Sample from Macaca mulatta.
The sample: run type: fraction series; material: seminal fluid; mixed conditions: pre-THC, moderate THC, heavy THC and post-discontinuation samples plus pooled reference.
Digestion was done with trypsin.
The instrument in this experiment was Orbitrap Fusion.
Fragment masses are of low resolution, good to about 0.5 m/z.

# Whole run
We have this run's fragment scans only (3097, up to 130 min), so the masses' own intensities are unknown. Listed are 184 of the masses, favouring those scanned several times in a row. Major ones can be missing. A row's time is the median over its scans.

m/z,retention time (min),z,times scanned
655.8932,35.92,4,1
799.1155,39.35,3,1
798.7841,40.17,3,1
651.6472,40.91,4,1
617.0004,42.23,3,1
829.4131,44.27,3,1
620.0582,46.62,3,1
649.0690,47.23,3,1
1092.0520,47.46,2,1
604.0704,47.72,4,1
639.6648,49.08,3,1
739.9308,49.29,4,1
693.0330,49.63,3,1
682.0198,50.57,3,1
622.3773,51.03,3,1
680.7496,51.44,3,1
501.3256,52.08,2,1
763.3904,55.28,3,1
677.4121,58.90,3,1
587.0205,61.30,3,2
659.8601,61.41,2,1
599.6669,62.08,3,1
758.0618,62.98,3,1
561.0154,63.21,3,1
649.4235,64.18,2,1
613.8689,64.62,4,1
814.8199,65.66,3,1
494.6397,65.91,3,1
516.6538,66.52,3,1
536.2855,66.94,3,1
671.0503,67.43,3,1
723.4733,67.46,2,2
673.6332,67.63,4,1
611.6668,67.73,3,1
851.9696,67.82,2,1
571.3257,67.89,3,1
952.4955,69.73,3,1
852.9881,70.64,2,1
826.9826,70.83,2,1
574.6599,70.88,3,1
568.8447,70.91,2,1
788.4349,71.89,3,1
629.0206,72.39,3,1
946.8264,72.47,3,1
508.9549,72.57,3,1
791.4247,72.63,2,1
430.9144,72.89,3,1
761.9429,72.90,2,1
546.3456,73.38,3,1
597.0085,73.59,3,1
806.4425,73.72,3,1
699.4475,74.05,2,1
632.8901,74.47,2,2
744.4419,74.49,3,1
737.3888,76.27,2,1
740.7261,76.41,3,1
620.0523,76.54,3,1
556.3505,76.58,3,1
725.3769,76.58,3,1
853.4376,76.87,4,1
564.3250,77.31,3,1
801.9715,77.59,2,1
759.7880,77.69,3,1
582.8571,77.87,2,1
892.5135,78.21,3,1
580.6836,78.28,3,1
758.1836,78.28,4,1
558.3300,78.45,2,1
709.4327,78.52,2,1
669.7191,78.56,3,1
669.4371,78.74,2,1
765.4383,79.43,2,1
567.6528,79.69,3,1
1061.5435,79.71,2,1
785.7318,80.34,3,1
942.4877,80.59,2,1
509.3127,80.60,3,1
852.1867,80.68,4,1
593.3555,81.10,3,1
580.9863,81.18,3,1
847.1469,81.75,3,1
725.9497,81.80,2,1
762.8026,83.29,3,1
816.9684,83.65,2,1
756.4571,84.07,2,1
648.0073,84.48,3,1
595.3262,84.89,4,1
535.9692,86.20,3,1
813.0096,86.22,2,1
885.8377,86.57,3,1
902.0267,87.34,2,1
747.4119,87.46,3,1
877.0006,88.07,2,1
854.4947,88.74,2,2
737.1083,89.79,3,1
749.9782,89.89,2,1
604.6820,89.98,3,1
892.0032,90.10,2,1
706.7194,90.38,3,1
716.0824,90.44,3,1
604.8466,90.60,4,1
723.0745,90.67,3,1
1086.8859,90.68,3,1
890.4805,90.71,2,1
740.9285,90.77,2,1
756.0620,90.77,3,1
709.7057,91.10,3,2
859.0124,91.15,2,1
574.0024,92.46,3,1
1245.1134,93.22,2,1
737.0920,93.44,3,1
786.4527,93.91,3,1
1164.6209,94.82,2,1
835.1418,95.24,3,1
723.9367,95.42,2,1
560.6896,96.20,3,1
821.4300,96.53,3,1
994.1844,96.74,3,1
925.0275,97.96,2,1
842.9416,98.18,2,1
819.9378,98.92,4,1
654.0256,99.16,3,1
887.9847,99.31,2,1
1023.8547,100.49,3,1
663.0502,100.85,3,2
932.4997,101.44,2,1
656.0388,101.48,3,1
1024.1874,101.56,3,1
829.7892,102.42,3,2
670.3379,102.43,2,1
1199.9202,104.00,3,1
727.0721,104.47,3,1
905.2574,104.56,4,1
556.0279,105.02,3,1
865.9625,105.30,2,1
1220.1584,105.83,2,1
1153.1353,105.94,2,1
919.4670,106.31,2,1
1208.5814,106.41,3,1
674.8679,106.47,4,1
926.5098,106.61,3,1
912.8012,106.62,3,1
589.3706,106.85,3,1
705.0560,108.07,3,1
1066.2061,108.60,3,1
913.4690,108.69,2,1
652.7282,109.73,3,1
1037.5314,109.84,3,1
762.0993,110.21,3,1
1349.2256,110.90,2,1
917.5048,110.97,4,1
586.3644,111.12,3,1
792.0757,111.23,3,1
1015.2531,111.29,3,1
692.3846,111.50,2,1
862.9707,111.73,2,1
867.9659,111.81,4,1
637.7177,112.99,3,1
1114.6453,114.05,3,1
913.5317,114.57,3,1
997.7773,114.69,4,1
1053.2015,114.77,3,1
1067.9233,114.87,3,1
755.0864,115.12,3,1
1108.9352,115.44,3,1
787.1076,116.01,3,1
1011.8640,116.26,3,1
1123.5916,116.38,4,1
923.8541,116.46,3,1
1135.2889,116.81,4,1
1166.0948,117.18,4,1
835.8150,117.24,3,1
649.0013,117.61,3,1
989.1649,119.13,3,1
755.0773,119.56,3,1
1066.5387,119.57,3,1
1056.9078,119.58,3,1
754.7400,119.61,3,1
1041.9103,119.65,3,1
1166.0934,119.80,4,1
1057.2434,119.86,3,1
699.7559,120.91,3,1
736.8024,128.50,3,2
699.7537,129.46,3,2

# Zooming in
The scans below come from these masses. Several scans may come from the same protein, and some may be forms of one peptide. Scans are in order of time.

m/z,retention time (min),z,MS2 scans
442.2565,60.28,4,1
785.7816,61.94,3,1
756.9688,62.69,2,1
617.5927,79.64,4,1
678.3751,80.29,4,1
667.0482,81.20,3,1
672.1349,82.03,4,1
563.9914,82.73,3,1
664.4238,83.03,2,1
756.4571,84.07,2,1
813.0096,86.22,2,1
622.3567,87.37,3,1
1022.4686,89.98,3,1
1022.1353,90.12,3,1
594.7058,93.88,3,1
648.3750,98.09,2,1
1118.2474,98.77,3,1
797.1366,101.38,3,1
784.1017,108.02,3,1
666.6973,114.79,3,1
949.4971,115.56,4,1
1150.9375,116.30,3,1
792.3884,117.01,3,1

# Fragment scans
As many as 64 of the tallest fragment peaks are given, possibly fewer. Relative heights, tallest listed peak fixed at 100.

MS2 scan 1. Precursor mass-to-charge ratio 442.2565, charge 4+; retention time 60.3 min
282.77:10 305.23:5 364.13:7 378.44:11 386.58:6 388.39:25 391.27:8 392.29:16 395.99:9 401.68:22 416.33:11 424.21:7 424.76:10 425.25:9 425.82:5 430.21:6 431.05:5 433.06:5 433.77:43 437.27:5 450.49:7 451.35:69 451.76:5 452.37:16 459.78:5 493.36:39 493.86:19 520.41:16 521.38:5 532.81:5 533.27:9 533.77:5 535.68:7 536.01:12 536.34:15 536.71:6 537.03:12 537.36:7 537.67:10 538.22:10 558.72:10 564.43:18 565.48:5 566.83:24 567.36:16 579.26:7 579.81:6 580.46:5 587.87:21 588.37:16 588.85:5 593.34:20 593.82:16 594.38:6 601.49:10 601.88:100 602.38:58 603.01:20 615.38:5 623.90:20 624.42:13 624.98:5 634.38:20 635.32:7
Best match: [TMTpro]-SQNFHFHLK[TMTpro] (99%)
From: Solute carrier family 15 member 2 (SLC15A2, Q6WFZ7)
Peak labels:
- 392.29: b1+
- 424.76: y4++
- 451.35: y1+
- 459.78: b5++
- 493.36: y5++
- 520.41: b2+
- 521.38: b2+ isotope
- 533.27: b6++
- 564.43: y2+
- 565.48: y2+ isotope
- 566.83: y6++
- 601.88: b7++
- 623.90: y7++
- 634.38: b3+
- 635.32: b3+ isotope

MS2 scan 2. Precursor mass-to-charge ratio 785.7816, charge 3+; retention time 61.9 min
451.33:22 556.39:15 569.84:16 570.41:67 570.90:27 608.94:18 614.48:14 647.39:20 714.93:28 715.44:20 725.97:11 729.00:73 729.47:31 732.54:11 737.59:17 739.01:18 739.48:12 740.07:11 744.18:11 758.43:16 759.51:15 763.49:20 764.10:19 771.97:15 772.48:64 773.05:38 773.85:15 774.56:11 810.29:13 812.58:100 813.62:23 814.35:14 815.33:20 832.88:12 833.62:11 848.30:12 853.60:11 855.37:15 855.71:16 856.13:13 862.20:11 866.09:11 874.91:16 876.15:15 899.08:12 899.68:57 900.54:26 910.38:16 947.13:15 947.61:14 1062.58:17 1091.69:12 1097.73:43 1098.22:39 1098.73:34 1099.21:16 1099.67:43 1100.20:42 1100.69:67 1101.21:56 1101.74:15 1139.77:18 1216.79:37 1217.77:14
Best match: [TMTpro]-K[TMTpro]IC[Carbamidomethyl]EPGYSPTYK[TMTpro] (99%)
From: Cathepsin B (CTSB, A0A5F7ZQG5)
Peak labels:
- 451.33: y1+
- 570.41: b4++
- 608.94: y8++
- 614.48: y2+
- 647.39: b6++
- 715.44: y3+
- 729.00: b7++
- 737.59: b1+
- 772.48: b8++
- 810.29: y11++
- 812.58: y4+
- 813.62: y4+ isotope
- 833.62: b2-NH3+
- 899.68: y5+
- 900.54: y5+ isotope
- 1062.58: y6+
- 1139.77: b4+
- 1216.79: y8+
- 1217.77: y8+ isotope

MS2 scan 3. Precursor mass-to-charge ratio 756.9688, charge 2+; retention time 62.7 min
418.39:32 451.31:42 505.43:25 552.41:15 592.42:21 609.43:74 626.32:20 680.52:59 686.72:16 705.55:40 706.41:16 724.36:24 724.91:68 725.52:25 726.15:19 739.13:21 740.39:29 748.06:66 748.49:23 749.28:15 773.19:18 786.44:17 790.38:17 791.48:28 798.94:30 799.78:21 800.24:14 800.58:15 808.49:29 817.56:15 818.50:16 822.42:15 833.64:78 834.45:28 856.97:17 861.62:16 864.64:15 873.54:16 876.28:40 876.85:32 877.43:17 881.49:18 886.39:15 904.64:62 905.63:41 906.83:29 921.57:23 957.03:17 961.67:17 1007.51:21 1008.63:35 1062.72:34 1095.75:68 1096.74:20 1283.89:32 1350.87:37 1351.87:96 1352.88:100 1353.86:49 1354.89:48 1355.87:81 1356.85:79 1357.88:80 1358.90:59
Best match: [TMTpro]-LSSLQAGTK[TMTpro] (99%)
From: Transcobalamin-2 (TCN2, F7G1U8)
Peak labels:
- 418.39: b1+
- 451.31: y1+
- 505.43: b2+
- 552.41: y2+
- 592.42: b3+
- 609.43: y3+
- 680.52: y4+
- 705.55: b4+
- 706.41: b4+ isotope
- 748.06: precursor-H2O++
- 808.49: y5+
- 833.64: b5+
- 834.45: b5+ isotope
- 904.64: b6+
- 905.63: b6+ isotope
- 921.57: y6+
- 961.67: b7+
- 1008.63: y7+
- 1062.72: b8+
- 1095.75: y8+
- 1096.74: y8+ isotope

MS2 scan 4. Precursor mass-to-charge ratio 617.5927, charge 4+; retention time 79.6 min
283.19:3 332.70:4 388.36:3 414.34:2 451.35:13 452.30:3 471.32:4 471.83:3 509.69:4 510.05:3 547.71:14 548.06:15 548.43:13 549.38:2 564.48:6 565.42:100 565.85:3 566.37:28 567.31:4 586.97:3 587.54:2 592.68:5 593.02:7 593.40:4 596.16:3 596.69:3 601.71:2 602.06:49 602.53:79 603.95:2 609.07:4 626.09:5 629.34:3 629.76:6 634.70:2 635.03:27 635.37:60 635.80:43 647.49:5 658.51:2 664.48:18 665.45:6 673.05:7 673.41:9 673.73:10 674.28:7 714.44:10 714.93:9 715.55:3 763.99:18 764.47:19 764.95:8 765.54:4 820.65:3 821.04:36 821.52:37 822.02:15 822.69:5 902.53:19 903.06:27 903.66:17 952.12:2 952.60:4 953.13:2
Best match: [TMTpro]-PSFHPLSDELVNYVNK[TMTpro] (90%)
From: Cathepsin B (CTSB, A0A5F7ZQG5)
Peak labels:
- 451.35: y1+
- 452.30: y1+ isotope
- 548.43: y2-NH3+
- 549.38: y2-NH3+ isotope
- 565.42: y2+
- 593.40: b8++
- 664.48: y3+
- 665.45: y3+ isotope
- 714.44: b10++
- 763.99: b11++
- 821.04: b12++
- 902.53: b13++
- 952.12: b14++

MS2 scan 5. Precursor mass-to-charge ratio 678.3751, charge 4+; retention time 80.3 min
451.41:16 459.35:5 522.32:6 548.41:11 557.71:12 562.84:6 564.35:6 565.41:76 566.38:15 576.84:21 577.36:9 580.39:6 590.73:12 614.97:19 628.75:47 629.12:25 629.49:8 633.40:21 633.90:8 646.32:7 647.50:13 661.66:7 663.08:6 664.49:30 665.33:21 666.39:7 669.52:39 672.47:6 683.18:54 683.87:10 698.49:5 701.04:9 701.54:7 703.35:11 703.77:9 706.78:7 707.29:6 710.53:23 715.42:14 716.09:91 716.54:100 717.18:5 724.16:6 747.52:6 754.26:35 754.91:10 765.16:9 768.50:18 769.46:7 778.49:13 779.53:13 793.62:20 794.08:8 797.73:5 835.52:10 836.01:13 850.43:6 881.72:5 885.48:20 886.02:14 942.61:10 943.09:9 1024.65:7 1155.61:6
Compared with scan 4, the neutral mass is about 243.13 Da heavier. The peaks in common include that scan's y1+, y2+ and y3+. Moved by the same mass, divided by the ion's charge: that scan's b10++ to 836.01 (b12++ here), b11++ to 885.48 (b13++ here), b12++ to 942.61 (b14++ here).
Best match: [TMTpro]-SRPSFHPLSDELVNYVNK[TMTpro] (99%)
From: Cathepsin B (CTSB, A0A5F7ZQG5)
Peak labels:
- 451.41: y1+
- 548.41: b2+
- 557.71: b7++ or b12+++
- 565.41: y2+
- 566.38: y2+ isotope
- 577.36: y7++
- 628.75: b14+++
- 647.50: y3-NH3+
- 664.49: y3+
- 683.18: b15+++
- 716.09: b16+++ or y16-H2O+++
- 754.26: b17+++
- 836.01: b12++
- 885.48: b13++
- 942.61: b14++

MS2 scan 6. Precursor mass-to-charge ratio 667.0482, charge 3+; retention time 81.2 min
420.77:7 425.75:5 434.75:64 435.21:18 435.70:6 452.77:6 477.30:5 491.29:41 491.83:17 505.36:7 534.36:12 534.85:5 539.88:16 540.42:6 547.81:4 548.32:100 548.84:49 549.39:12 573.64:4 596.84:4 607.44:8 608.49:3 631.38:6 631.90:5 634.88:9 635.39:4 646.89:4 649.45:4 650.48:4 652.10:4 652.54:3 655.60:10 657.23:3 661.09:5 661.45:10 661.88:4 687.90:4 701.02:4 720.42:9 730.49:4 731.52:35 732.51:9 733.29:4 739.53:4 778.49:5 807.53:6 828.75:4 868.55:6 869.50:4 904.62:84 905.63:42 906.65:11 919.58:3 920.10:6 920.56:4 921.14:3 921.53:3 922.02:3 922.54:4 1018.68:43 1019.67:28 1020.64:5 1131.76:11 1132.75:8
Best match: [TMTpro]-LSPEHLNPSIYVGLR (99%)
From: Transcobalamin-2 (TCN2, F7G1U8)
Peak labels:
- 434.75: b5++
- 491.29: b6++
- 505.36: b2+
- 548.32: b7++
- 607.44: y5+
- 608.49: y5+ isotope
- 634.88: y11++
- 661.45: precursor-H2O+++
- 720.42: y6+
- 731.52: b4+
- 732.51: b4+ isotope
- 778.49: b11++
- 807.53: y7+
- 868.55: b5+
- 869.50: b5+ isotope
- 904.62: y8+
- 905.63: y8+ isotope
- 1018.68: y9+
- 1019.67: y9+ isotope
- 1131.76: y10+
- 1132.75: y10+ isotope

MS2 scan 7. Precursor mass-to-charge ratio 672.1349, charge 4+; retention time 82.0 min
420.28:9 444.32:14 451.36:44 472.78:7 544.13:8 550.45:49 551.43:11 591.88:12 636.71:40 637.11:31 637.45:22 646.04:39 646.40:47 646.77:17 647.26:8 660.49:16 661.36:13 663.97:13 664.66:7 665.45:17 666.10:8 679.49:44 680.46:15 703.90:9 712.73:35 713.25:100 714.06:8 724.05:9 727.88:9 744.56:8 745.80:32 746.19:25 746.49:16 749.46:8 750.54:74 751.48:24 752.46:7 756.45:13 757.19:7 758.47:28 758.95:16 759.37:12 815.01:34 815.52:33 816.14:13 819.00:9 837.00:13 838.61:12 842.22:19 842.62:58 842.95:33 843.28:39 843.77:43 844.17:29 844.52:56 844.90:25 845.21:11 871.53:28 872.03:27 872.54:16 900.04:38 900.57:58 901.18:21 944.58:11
Best match: [TMTpro]-DSNK[TMTpro]EFWLLGHAEVK[TMTpro] (99%)
From: CKLF like MARVEL transmembrane domain containing 2 (CMTM2, F6RFF0)
Peak labels:
- 420.28: b1+
- 451.36: y1+
- 472.78: y6++
- 550.45: y2+
- 551.43: y2+ isotope
- 591.88: b5++
- 646.40: b11+++
- 665.45: b6++
- 679.49: y3+
- 680.46: y3+ isotope
- 749.46: b7-H2O++
- 750.54: y4+
- 751.48: y4+ isotope
- 758.47: b7++
- 815.01: b8++
- 871.53: b9++
- 900.04: b10++
- 944.58: y6+

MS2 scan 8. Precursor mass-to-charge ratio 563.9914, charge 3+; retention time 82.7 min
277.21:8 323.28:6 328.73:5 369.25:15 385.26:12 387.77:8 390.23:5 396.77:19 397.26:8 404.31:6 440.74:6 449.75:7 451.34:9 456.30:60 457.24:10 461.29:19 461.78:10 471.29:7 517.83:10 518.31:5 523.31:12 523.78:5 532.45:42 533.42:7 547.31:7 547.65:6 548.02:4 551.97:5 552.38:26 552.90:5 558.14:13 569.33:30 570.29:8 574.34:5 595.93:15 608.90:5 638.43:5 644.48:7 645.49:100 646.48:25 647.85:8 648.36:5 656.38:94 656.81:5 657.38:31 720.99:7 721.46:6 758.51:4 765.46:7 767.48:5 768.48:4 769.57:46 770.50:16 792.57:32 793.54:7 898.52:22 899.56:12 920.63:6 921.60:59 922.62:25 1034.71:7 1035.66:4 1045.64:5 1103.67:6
Best match: [TMTpro]-VQLFEISLSHGR (99%)
From: Arrestin domain-containing protein 1 (ARRDC1, H9ZFD9)
Peak labels:
- 328.73: y6++
- 369.25: y3+
- 385.26: y7++
- 396.77: b4++
- 404.31: b1+
- 449.75: y8++
- 456.30: y4+
- 457.24: y4+ isotope
- 461.29: b5++
- 517.83: b6++
- 523.31: y9++
- 532.45: b2+
- 533.42: b2+ isotope
- 552.38: y5-NH3+ or b7-H2O++
- 558.14: precursor-H2O+++
- 569.33: y5+
- 570.29: y5+ isotope
- 608.90: b8-H2O++
- 638.43: y6-H2O+
- 645.49: b3+
- 646.48: b3+ isotope
- 656.38: y6+
- 758.51: b11++
- 769.57: y7+
- 770.50: y7+ isotope
- 792.57: b4+
- 793.54: b4+ isotope
- 898.52: y8+
- 899.56: y8+ isotope
- 921.60: b5+
- 922.62: b5+ isotope
- 1034.71: b6+
- 1035.66: b6+ isotope
- 1045.64: y9+
- 1103.67: b7-H2O+

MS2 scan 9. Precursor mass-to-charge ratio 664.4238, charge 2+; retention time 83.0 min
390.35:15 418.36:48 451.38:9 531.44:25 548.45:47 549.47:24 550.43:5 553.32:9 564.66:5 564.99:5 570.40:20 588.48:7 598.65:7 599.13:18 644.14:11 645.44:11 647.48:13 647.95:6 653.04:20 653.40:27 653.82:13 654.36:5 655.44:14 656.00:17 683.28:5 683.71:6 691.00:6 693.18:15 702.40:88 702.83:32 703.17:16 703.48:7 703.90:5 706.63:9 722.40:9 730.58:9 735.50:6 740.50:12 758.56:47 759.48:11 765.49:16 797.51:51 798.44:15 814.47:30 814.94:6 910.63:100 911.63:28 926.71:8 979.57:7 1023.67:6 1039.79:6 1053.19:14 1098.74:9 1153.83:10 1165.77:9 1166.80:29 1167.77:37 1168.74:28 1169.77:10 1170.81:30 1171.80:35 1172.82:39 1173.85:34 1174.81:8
Best match: [TMTpro]-IIGGLPALNR (99%)
From: Serine protease 45, pseudo (PRSS45P, A0A5F7ZBL5)
Peak labels:
- 390.35: a1+
- 418.36: b1+
- 531.44: b2+
- 553.32: y5-NH3+
- 570.40: y5+ or b3-H2O+
- 588.48: b3+
- 645.44: b4+
- 655.44: precursor-H2O++
- 730.58: a5+
- 740.50: y7+
- 758.56: b5+
- 759.48: b5+ isotope
- 797.51: y8+
- 798.44: y8+ isotope
- 910.63: y9+
- 911.63: y9+ isotope
- 926.71: b7+
- 1039.79: b8+
- 1153.83: b9+

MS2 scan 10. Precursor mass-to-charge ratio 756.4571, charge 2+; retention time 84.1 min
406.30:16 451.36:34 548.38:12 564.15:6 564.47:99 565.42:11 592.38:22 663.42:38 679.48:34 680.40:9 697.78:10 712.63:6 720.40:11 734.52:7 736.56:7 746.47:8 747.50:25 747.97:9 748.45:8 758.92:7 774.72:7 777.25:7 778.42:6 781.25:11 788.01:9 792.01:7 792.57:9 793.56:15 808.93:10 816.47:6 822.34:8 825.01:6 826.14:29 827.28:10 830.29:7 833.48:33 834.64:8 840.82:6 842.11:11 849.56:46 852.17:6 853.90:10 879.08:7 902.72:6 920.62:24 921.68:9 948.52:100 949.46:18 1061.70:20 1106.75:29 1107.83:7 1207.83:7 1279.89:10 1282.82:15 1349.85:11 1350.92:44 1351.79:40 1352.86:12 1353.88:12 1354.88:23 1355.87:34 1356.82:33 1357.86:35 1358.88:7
Best match: [TMTpro]-TWAGIDLK[TMTpro] (99%)
From: Kunitz-type protease inhibitor 1 (SPINT1, A0A5F8AJH6)
Peak labels:
- 406.30: b1+
- 451.36: y1+
- 564.47: y2+
- 565.42: y2+ isotope
- 592.38: b2+
- 663.42: b3+
- 679.48: y3+
- 680.40: y3+ isotope
- 720.40: b4+
- 747.50: precursor-H2O++
- 792.57: y4+
- 816.47: b5-NH3+
- 833.48: b5+
- 834.64: b5+ isotope
- 849.56: y5+
- 902.72: y6-H2O+
- 920.62: y6+
- 921.68: y6+ isotope
- 948.52: b6+
- 949.46: b6+ isotope
- 1061.70: b7+
- 1106.75: y7+
- 1107.83: y7+ isotope

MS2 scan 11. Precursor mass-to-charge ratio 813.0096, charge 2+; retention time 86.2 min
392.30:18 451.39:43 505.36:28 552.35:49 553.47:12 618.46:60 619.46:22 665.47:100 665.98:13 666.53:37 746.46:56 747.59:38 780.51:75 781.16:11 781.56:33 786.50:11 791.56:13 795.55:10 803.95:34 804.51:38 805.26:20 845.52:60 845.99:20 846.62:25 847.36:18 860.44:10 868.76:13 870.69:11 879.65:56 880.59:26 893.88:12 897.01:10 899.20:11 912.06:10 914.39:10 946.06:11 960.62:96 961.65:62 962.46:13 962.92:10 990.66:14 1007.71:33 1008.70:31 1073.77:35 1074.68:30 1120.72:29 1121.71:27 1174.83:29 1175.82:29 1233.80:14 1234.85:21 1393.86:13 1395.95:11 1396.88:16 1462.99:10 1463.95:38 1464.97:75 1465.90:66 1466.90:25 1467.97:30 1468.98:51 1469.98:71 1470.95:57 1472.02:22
Best match: [TMTpro]-SLLQVDLTK[TMTpro] (99%)
From: cAMP-dependent protein kinase (EGK_07759, A0A8J8XKD6)
Peak labels:
- 392.30: b1+
- 451.39: y1+
- 505.36: b2+
- 552.35: y2+
- 553.47: y2+ isotope
- 618.46: b3+
- 619.46: b3+ isotope
- 665.47: y3+
- 746.46: b4+
- 780.51: y4+
- 803.95: precursor-H2O++
- 845.52: b5+
- 879.65: y5+
- 880.59: y5+ isotope
- 960.62: b6+
- 961.65: b6+ isotope
- 990.66: y6-NH3+
- 1007.71: y6+
- 1073.77: b7+
- 1074.68: b7+ isotope
- 1120.72: y7+
- 1174.83: b8+
- 1233.80: y8+

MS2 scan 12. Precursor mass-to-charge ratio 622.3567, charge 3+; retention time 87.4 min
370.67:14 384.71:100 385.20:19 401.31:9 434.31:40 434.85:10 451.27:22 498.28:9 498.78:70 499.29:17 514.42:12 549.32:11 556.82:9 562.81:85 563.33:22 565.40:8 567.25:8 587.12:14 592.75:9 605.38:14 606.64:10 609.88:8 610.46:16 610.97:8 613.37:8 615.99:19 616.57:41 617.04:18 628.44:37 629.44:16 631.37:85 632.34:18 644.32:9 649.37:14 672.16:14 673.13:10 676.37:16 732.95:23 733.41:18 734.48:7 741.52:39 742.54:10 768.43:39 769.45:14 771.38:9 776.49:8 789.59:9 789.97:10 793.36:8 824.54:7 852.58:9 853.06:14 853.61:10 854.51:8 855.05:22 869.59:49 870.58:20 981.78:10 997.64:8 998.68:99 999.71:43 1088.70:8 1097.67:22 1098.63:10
Best match: [TMTpro]-YYHVEQLNLLLR (99%)
From: non-specific serine/threonine protein kinase (MYO3B, A0A5F8A7U4)
Peak labels:
- 384.71: b3++
- 401.31: y3+
- 434.31: b4++
- 498.78: b5++
- 514.42: y4+
- 549.32: y9++
- 562.81: b6++
- 610.46: y5-H2O+ or b7-H2O++
- 613.37: b2-H2O+
- 616.57: precursor-H2O+++
- 628.44: y5+
- 629.44: y5+ isotope
- 631.37: b2+
- 632.34: b2+ isotope
- 676.37: b8++
- 732.95: b9++
- 741.52: y6+
- 742.54: y6+ isotope
- 768.43: b3+
- 769.45: b3+ isotope
- 789.59: b10++
- 852.58: y7-NH3+
- 869.59: y7+
- 870.58: y7+ isotope
- 998.68: y8+
- 999.71: y8+ isotope
- 1097.67: y9+
- 1098.63: y9+ isotope

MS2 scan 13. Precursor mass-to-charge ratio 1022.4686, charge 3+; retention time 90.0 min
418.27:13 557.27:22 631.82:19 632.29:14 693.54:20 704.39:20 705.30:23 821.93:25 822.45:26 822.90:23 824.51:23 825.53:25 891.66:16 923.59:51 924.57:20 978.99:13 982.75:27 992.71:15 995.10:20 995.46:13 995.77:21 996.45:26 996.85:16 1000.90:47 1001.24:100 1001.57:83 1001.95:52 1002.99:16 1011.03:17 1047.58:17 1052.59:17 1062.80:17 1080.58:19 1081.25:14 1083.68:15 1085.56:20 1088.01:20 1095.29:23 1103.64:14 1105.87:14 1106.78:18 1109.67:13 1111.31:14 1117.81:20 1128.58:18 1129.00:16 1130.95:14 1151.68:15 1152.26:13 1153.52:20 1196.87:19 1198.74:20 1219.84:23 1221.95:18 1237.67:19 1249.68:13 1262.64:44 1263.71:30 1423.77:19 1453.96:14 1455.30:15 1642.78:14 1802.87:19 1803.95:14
Best match: [TMTpro]-LQFMVQGC[Carbamidomethyl]ENMC[Carbamidomethyl]PSM[Oxidation]NLFSHGTR via the M+1 peak (45%) or [TMTpro]-LQFMVQ[Deamidated]GC[Carbamidomethyl]ENMC[Carbamidomethyl]PSM[Oxidation]NLFSHGTR (25%)
From: Acrosomal vesicle protein 1 (ACRV1, F6VYA2), if the peptide is right
Peak labels, taking the likeliest candidate:
- 418.27: b1+
- 557.27: y5+
- 631.82: y11++
- 693.54: b3+
- 704.39: y6+
- 821.93: b11++
- 824.51: b4+
- 825.53: y14-H2O++
- 923.59: b5+
- 924.57: b5+ isotope
- 978.99: y16++
- 1262.64: y11+
- 1263.71: y11+ isotope
- 1642.78: b11+
- 1802.87: b12+
- 1803.95: b12+ isotope

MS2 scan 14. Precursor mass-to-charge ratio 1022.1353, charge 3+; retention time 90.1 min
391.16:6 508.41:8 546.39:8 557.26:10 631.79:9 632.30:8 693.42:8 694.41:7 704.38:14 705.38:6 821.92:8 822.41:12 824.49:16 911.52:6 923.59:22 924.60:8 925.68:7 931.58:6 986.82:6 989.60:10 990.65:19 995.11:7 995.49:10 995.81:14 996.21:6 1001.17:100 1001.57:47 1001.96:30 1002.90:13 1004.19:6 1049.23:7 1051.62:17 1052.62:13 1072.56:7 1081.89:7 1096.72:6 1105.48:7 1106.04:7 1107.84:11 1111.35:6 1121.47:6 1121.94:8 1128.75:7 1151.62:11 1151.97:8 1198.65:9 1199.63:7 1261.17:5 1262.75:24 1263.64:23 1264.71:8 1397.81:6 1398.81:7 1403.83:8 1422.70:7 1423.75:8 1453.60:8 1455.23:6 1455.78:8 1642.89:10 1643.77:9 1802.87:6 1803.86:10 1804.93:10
Best match: [TMTpro]-LQFMVQGC[Carbamidomethyl]ENMC[Carbamidomethyl]PSM[Oxidation]NLFSHGTR (99%)
From: Acrosomal vesicle protein 1 (ACRV1, F6VYA2)
Peak labels:
- 546.39: b2+
- 557.26: y5+
- 631.79: y11++
- 693.42: b3+
- 704.38: y6+
- 705.38: y6+ isotope
- 821.92: b11++
- 824.49: b4+
- 923.59: b5+
- 924.60: b5+ isotope
- 931.58: y8+
- 1051.62: b6+
- 1052.62: b6+ isotope
- 1121.47: y19++
- 1262.75: y11+
- 1263.64: y11+ isotope
- 1397.81: b9+
- 1422.70: y12+
- 1642.89: b11+
- 1643.77: b11+ isotope
- 1802.87: b12+

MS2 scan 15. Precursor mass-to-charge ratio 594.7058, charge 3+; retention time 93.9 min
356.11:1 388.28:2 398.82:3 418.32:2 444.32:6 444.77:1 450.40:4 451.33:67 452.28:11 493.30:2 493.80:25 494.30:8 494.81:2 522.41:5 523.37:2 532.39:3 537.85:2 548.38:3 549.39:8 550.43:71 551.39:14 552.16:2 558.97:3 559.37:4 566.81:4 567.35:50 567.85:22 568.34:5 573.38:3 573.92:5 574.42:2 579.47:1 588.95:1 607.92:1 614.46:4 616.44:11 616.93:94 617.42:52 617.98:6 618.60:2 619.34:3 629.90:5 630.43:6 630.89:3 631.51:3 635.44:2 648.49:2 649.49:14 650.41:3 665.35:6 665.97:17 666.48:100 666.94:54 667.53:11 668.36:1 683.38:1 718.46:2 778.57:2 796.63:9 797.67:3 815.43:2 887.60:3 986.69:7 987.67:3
Best match: [TMTpro]-LPVSEGVFVVK[TMTpro] (99%)
From: Alpha-mannosidase (WDR83OS, F7BW43)
Peak labels:
- 398.82: y4++
- 418.32: b1+
- 444.32: b6++
- 451.33: y1+
- 452.28: y1+ isotope
- 493.80: b7++
- 550.43: y2+
- 551.39: y2+ isotope
- 567.35: b8++
- 614.46: b3+
- 616.93: b9++
- 649.49: y3+
- 650.41: y3+ isotope
- 666.48: b10++
- 796.63: y4+
- 797.67: y4+ isotope
- 887.60: b6+
- 986.69: b7+
- 987.67: b7+ isotope

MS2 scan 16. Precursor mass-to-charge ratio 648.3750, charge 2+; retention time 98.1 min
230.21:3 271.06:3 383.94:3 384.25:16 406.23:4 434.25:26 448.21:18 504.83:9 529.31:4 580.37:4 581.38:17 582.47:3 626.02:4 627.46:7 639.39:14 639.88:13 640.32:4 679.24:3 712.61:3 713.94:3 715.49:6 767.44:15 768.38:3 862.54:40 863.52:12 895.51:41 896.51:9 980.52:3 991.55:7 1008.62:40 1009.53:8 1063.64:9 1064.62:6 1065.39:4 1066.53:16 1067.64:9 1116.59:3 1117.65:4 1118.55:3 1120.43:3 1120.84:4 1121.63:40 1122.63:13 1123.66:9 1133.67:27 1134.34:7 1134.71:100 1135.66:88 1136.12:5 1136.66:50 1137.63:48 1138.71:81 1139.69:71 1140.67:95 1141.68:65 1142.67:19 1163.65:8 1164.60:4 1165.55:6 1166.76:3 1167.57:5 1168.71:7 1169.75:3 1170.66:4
Best match: [TMTpro]-EFWQLLR (99%)
From: Transcobalamin-2 (TCN2, F7G1U8)
Peak labels:
- 384.25: y3-NH3+
- 406.23: a1+
- 434.25: b1+
- 529.31: y4+
- 581.38: b2+
- 582.47: b2+ isotope
- 639.39: precursor-H2O++
- 715.49: y5+
- 767.44: b3+
- 768.38: b3+ isotope
- 862.54: y6+
- 863.52: y6+ isotope
- 895.51: b4+
- 896.51: b4+ isotope
- 991.55: b5-NH3+
- 1008.62: b5+
- 1009.53: b5+ isotope
- 1121.63: b6+
- 1122.63: b6+ isotope

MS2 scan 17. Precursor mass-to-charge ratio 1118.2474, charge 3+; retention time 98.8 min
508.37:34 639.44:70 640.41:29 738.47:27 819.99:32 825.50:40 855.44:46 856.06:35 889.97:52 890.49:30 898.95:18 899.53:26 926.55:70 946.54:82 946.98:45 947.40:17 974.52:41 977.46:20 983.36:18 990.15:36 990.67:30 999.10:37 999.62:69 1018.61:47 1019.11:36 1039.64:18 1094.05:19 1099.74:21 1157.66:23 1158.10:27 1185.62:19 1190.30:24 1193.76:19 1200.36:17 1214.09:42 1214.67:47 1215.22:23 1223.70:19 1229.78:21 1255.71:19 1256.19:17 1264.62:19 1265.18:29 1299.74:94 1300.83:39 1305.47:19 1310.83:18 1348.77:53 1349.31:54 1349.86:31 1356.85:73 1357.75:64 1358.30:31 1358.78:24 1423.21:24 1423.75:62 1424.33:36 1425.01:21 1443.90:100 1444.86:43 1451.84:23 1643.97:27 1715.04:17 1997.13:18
Best match: [TMTpro]-AHELGGFTYETQASLSGPYLTSVMGK[TMTpro] (99%)
From: Transcobalamin-2 (TCN2, F7G1U8)
Peak labels:
- 508.37: y2+
- 639.44: y3+
- 640.41: y3+ isotope
- 738.47: y4+
- 819.99: b12++
- 825.50: y5+
- 855.44: b13++
- 889.97: b14-H2O++
- 898.95: b14++
- 926.55: y6+
- 946.54: b15-H2O++
- 990.15: b16-H2O++
- 999.10: b16++
- 1018.61: b17-H2O++
- 1039.64: y7+
- 1157.66: b19++
- 1185.62: y8-NH3+
- 1214.09: b20++
- 1255.71: b21-H2O++
- 1264.62: b21++
- 1299.74: y9+
- 1300.83: y9+ isotope
- 1348.77: b23-H2O++
- 1356.85: y10+
- 1423.21: b24++
- 1443.90: y11+
- 1444.86: y11+ isotope
- 1451.84: b25++
- 1643.97: y13+
- 1715.04: y14+
- 1997.13: b16+

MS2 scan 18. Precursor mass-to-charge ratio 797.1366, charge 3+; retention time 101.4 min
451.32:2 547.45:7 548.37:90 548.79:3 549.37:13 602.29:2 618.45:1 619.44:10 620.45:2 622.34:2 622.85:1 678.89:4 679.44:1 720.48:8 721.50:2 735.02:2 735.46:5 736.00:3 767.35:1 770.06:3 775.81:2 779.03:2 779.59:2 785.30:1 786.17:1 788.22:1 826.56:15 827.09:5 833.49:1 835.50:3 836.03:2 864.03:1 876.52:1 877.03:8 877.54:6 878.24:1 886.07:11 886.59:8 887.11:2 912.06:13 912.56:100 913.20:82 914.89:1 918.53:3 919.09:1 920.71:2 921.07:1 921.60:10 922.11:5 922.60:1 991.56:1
Best match: [TMTpro]-GNSGGIQPDLLISLTAPK[TMTpro] (90%)
From: NAD(P)H-hydrate epimerase (NAXE, A0A1D5Q3K1)
Peak labels:
- 548.37: y2+
- 619.44: y3+
- 622.34: b10++
- 720.48: y4+
- 721.50: y4+ isotope
- 735.46: b12++
- 770.06: b13-H2O++
- 826.56: b14-H2O++
- 835.50: b14++
- 912.56: b16-H2O++
- 918.53: b7+
- 921.60: b16++

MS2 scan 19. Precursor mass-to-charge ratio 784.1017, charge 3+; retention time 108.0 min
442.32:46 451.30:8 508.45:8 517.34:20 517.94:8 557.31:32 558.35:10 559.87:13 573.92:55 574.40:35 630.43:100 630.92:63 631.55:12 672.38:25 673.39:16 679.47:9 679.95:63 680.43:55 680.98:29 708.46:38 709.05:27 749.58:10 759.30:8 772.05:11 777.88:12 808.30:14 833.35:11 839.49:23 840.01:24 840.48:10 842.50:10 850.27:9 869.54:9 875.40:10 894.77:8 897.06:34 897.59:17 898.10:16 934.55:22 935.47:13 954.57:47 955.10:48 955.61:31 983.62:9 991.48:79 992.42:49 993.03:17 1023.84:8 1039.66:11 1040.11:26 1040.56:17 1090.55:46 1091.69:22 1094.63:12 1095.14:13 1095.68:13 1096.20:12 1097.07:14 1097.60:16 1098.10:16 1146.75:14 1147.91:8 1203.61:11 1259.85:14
Best match: no confident match

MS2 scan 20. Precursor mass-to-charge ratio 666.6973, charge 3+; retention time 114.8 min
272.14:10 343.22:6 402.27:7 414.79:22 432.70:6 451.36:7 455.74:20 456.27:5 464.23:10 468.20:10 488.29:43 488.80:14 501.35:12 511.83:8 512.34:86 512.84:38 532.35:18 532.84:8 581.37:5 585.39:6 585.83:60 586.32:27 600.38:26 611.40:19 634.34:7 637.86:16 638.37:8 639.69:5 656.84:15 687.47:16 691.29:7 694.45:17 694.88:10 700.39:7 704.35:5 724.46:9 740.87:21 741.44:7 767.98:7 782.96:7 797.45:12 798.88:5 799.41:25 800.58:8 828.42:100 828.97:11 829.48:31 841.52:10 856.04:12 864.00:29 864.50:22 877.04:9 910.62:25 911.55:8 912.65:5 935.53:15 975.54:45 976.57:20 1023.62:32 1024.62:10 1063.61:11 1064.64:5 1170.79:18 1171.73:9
Best match: [TMTpro]-TYIDLIFPDC[Carbamidomethyl]LAPR (99%)
From: Transcobalamin-2 (TCN2, F7G1U8)
Peak labels:
- 272.14: y2+
- 343.22: y3+
- 414.79: y7++
- 456.27: y4+
- 488.29: y8++
- 512.34: b6++
- 585.83: b7++
- 634.34: b8++
- 797.45: b4+
- 828.42: y7+
- 864.00: b12++
- 910.62: b5+
- 911.55: b5+ isotope
- 975.54: y8+
- 976.57: y8+ isotope
- 1023.62: b6+
- 1024.62: b6+ isotope
- 1170.79: b7+
- 1171.73: b7+ isotope

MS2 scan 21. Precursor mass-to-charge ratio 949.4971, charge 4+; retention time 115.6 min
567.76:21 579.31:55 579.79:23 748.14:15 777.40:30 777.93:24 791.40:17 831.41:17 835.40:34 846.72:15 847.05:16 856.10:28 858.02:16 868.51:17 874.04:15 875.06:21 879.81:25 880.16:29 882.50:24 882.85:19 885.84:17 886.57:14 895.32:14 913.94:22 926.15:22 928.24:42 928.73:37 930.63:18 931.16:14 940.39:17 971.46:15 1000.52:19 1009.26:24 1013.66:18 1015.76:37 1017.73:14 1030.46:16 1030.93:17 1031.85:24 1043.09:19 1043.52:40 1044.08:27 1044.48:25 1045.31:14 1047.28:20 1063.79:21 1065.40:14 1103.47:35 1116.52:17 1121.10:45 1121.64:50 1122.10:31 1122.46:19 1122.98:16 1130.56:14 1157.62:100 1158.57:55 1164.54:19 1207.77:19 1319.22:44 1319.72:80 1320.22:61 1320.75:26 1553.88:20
Best match: [TMTpro]-DQFNLIVFSTEATQWRPSLVPASAENVNEAR via the M+1 peak (25%) or [TMTpro]-DQFNLIVFSTEATQWR[Deamidated]PSLVPASAENVNEAR (15%)
The extra dalton could be deamidation or an isotope peak.
From: Inter-alpha-trypsin inhibitor heavy chain 4 (ITIH4, F7GAG4), if the peptide is right
Peak labels, taking the likeliest candidate:
- 579.31: y11++
- 777.40: y15++
- 791.40: b4-H2O+
- 831.41: y7+
- 971.46: y9-H2O+
- 1043.09: b15++
- 1121.10: b16++
- 1157.62: y11+
- 1158.57: y11+ isotope
- 1319.22: b20++
- 1553.88: y15+

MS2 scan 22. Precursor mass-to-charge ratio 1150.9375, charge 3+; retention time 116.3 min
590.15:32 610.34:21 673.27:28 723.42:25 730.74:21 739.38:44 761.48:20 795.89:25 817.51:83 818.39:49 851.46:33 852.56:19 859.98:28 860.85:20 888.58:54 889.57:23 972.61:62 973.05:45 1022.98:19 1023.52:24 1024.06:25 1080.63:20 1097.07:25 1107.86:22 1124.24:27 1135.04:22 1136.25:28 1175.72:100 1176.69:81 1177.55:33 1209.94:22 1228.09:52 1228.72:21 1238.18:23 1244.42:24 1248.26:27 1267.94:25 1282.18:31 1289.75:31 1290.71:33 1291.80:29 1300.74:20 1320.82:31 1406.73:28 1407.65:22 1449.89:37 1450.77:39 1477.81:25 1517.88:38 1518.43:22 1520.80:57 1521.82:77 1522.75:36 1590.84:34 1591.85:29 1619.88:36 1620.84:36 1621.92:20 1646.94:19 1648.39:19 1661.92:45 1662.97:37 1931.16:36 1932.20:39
Best match: [TMTpro]-LVNSVAGC[Carbamidomethyl]ADDALAGLVAC[Carbamidomethyl]NPNLQLLQGHR (99%)
From: Triokinase/FMN cyclase (TKFC, A0A1D5QHT8)
Peak labels:
- 610.34: y5+
- 723.42: y6+
- 817.51: b5+
- 818.39: b5+ isotope
- 851.46: y7+
- 852.56: y7+ isotope
- 859.98: b15++
- 888.58: b6+
- 889.57: b6+ isotope
- 1023.52: y19++
- 1080.63: y20++
- 1175.72: y10+
- 1244.42: b22++
- 1282.18: y24++
- 1289.75: y11+
- 1300.74: b23++
- 1406.73: b11+
- 1407.65: b11+ isotope
- 1449.89: y12+
- 1450.77: y12+ isotope
- 1477.81: b12+
- 1520.80: y13+
- 1590.84: b13+
- 1591.85: b13+ isotope
- 1619.88: y14+
- 1620.84: y14+ isotope
- 1661.92: b14+
- 1662.97: b14+ isotope
- 1931.16: b17+
- 1932.20: b17+ isotope

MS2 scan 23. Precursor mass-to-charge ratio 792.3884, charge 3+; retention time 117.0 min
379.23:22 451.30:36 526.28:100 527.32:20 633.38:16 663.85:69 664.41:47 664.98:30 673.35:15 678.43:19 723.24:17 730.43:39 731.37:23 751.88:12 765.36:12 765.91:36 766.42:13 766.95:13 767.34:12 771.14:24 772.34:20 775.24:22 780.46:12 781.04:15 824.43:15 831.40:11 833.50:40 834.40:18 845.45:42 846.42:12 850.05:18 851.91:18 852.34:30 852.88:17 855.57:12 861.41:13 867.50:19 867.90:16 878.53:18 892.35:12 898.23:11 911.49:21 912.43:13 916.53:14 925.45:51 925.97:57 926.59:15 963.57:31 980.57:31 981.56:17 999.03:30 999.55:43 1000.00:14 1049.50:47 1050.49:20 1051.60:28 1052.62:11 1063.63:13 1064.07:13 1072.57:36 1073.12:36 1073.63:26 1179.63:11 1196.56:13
Best match: [TMTpro]-EQASLFAQM[Oxidation]GFDGFFFGR (99%)
From: Alpha-mannosidase (WDR83OS, F7BW43)
Peak labels:
- 379.23: y3+
- 526.28: y4+
- 527.32: y4+ isotope
- 633.38: b3+
- 663.85: b9++
- 673.35: y5+
- 730.43: y6+
- 731.37: y6+ isotope
- 765.91: b11++
- 833.50: b5+
- 834.40: b5+ isotope
- 845.45: y7+
- 846.42: y7+ isotope
- 852.34: b13++
- 916.53: b14-H2O++
- 925.45: b14++
- 963.57: b6-NH3+
- 980.57: b6+
- 981.56: b6+ isotope
- 999.03: b15++
- 1049.50: y9+
- 1050.49: y9+ isotope
- 1051.60: b7+
- 1052.62: b7+ isotope
- 1063.63: b16-H2O++
- 1072.57: b16++
- 1179.63: b8+
- 1196.56: y10+

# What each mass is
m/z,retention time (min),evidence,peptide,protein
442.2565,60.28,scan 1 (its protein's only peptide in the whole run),[TMTpro]-SQNFHFHLK[TMTpro],SLC15A2 (rests on one peptide)
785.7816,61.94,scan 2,[TMTpro]-K[TMTpro]IC[Carbamidomethyl]EPGYSPTYK[TMTpro],CTSB
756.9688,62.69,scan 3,[TMTpro]-LSSLQAGTK[TMTpro],TCN2
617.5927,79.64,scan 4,[TMTpro]-PSFHPLSDELVNYVNK[TMTpro],CTSB
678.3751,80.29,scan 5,[TMTpro]-SRPSFHPLSDELVNYVNK[TMTpro],CTSB
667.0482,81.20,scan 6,[TMTpro]-LSPEHLNPSIYVGLR,TCN2
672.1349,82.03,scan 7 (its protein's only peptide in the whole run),[TMTpro]-DSNK[TMTpro]EFWLLGHAEVK[TMTpro],CMTM2 (rests on one peptide)
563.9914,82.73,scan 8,[TMTpro]-VQLFEISLSHGR,ARRDC1
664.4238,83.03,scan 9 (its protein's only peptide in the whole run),[TMTpro]-IIGGLPALNR,PRSS45P (rests on one peptide)
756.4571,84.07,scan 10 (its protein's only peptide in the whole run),[TMTpro]-TWAGIDLK[TMTpro],SPINT1 (rests on one peptide)
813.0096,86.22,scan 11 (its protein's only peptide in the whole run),[TMTpro]-SLLQVDLTK[TMTpro],cAMP-dependent protein kinase (A0A8J8XKD6) (rests on one peptide)
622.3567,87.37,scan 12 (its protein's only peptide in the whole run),[TMTpro]-YYHVEQLNLLLR,MYO3B (rests on one peptide)
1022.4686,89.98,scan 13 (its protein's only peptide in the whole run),[TMTpro]-LQFMVQGC[Carbamidomethyl]ENMC[Carbamidomethyl]PSM[Oxidation]NLFSHGTR via the M+1 peak (only a guess),"ACRV1, if the peptide is right (rests on one peptide)"
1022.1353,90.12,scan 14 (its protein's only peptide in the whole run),[TMTpro]-LQFMVQGC[Carbamidomethyl]ENMC[Carbamidomethyl]PSM[Oxidation]NLFSHGTR,ACRV1 (rests on one peptide)
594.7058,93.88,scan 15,[TMTpro]-LPVSEGVFVVK[TMTpro],WDR83OS
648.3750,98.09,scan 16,[TMTpro]-EFWQLLR,TCN2
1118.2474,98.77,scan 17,[TMTpro]-AHELGGFTYETQASLSGPYLTSVMGK[TMTpro],TCN2
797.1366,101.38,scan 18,[TMTpro]-GNSGGIQPDLLISLTAPK[TMTpro],NAXE
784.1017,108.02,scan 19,no label,-
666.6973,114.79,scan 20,[TMTpro]-TYIDLIFPDC[Carbamidomethyl]LAPR,TCN2
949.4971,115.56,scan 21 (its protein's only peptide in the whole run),[TMTpro]-DQFNLIVFSTEATQWRPSLVPASAENVNEAR via the M+1 peak (only a guess),"ITIH4, if the peptide is right (rests on one peptide)"
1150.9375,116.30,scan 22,[TMTpro]-LVNSVAGC[Carbamidomethyl]ADDALAGLVAC[Carbamidomethyl]NPNLQLLQGHR,TKFC
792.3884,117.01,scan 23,[TMTpro]-EQASLFAQM[Oxidation]GFDGFFFGR,WDR83OS

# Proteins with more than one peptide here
- Scans 2, 4 and 5: 3 peptides of Cathepsin B (CTSB, A0A5F7ZQG5). These scans cover residues 19-36 and 209-220 of its 453 residues.
- Scans 3, 6, 16, 17 and 20: 5 peptides of Transcobalamin-2 (TCN2, F7G1U8). These scans cover residues 45-68, 300-313, 362-387 and 393-399 of its 427 residues.
- Scans 15 and 23: 2 peptides of Alpha-mannosidase (WDR83OS, F7BW43). These scans cover residues 204-221 and 530-540 of its 1013 residues.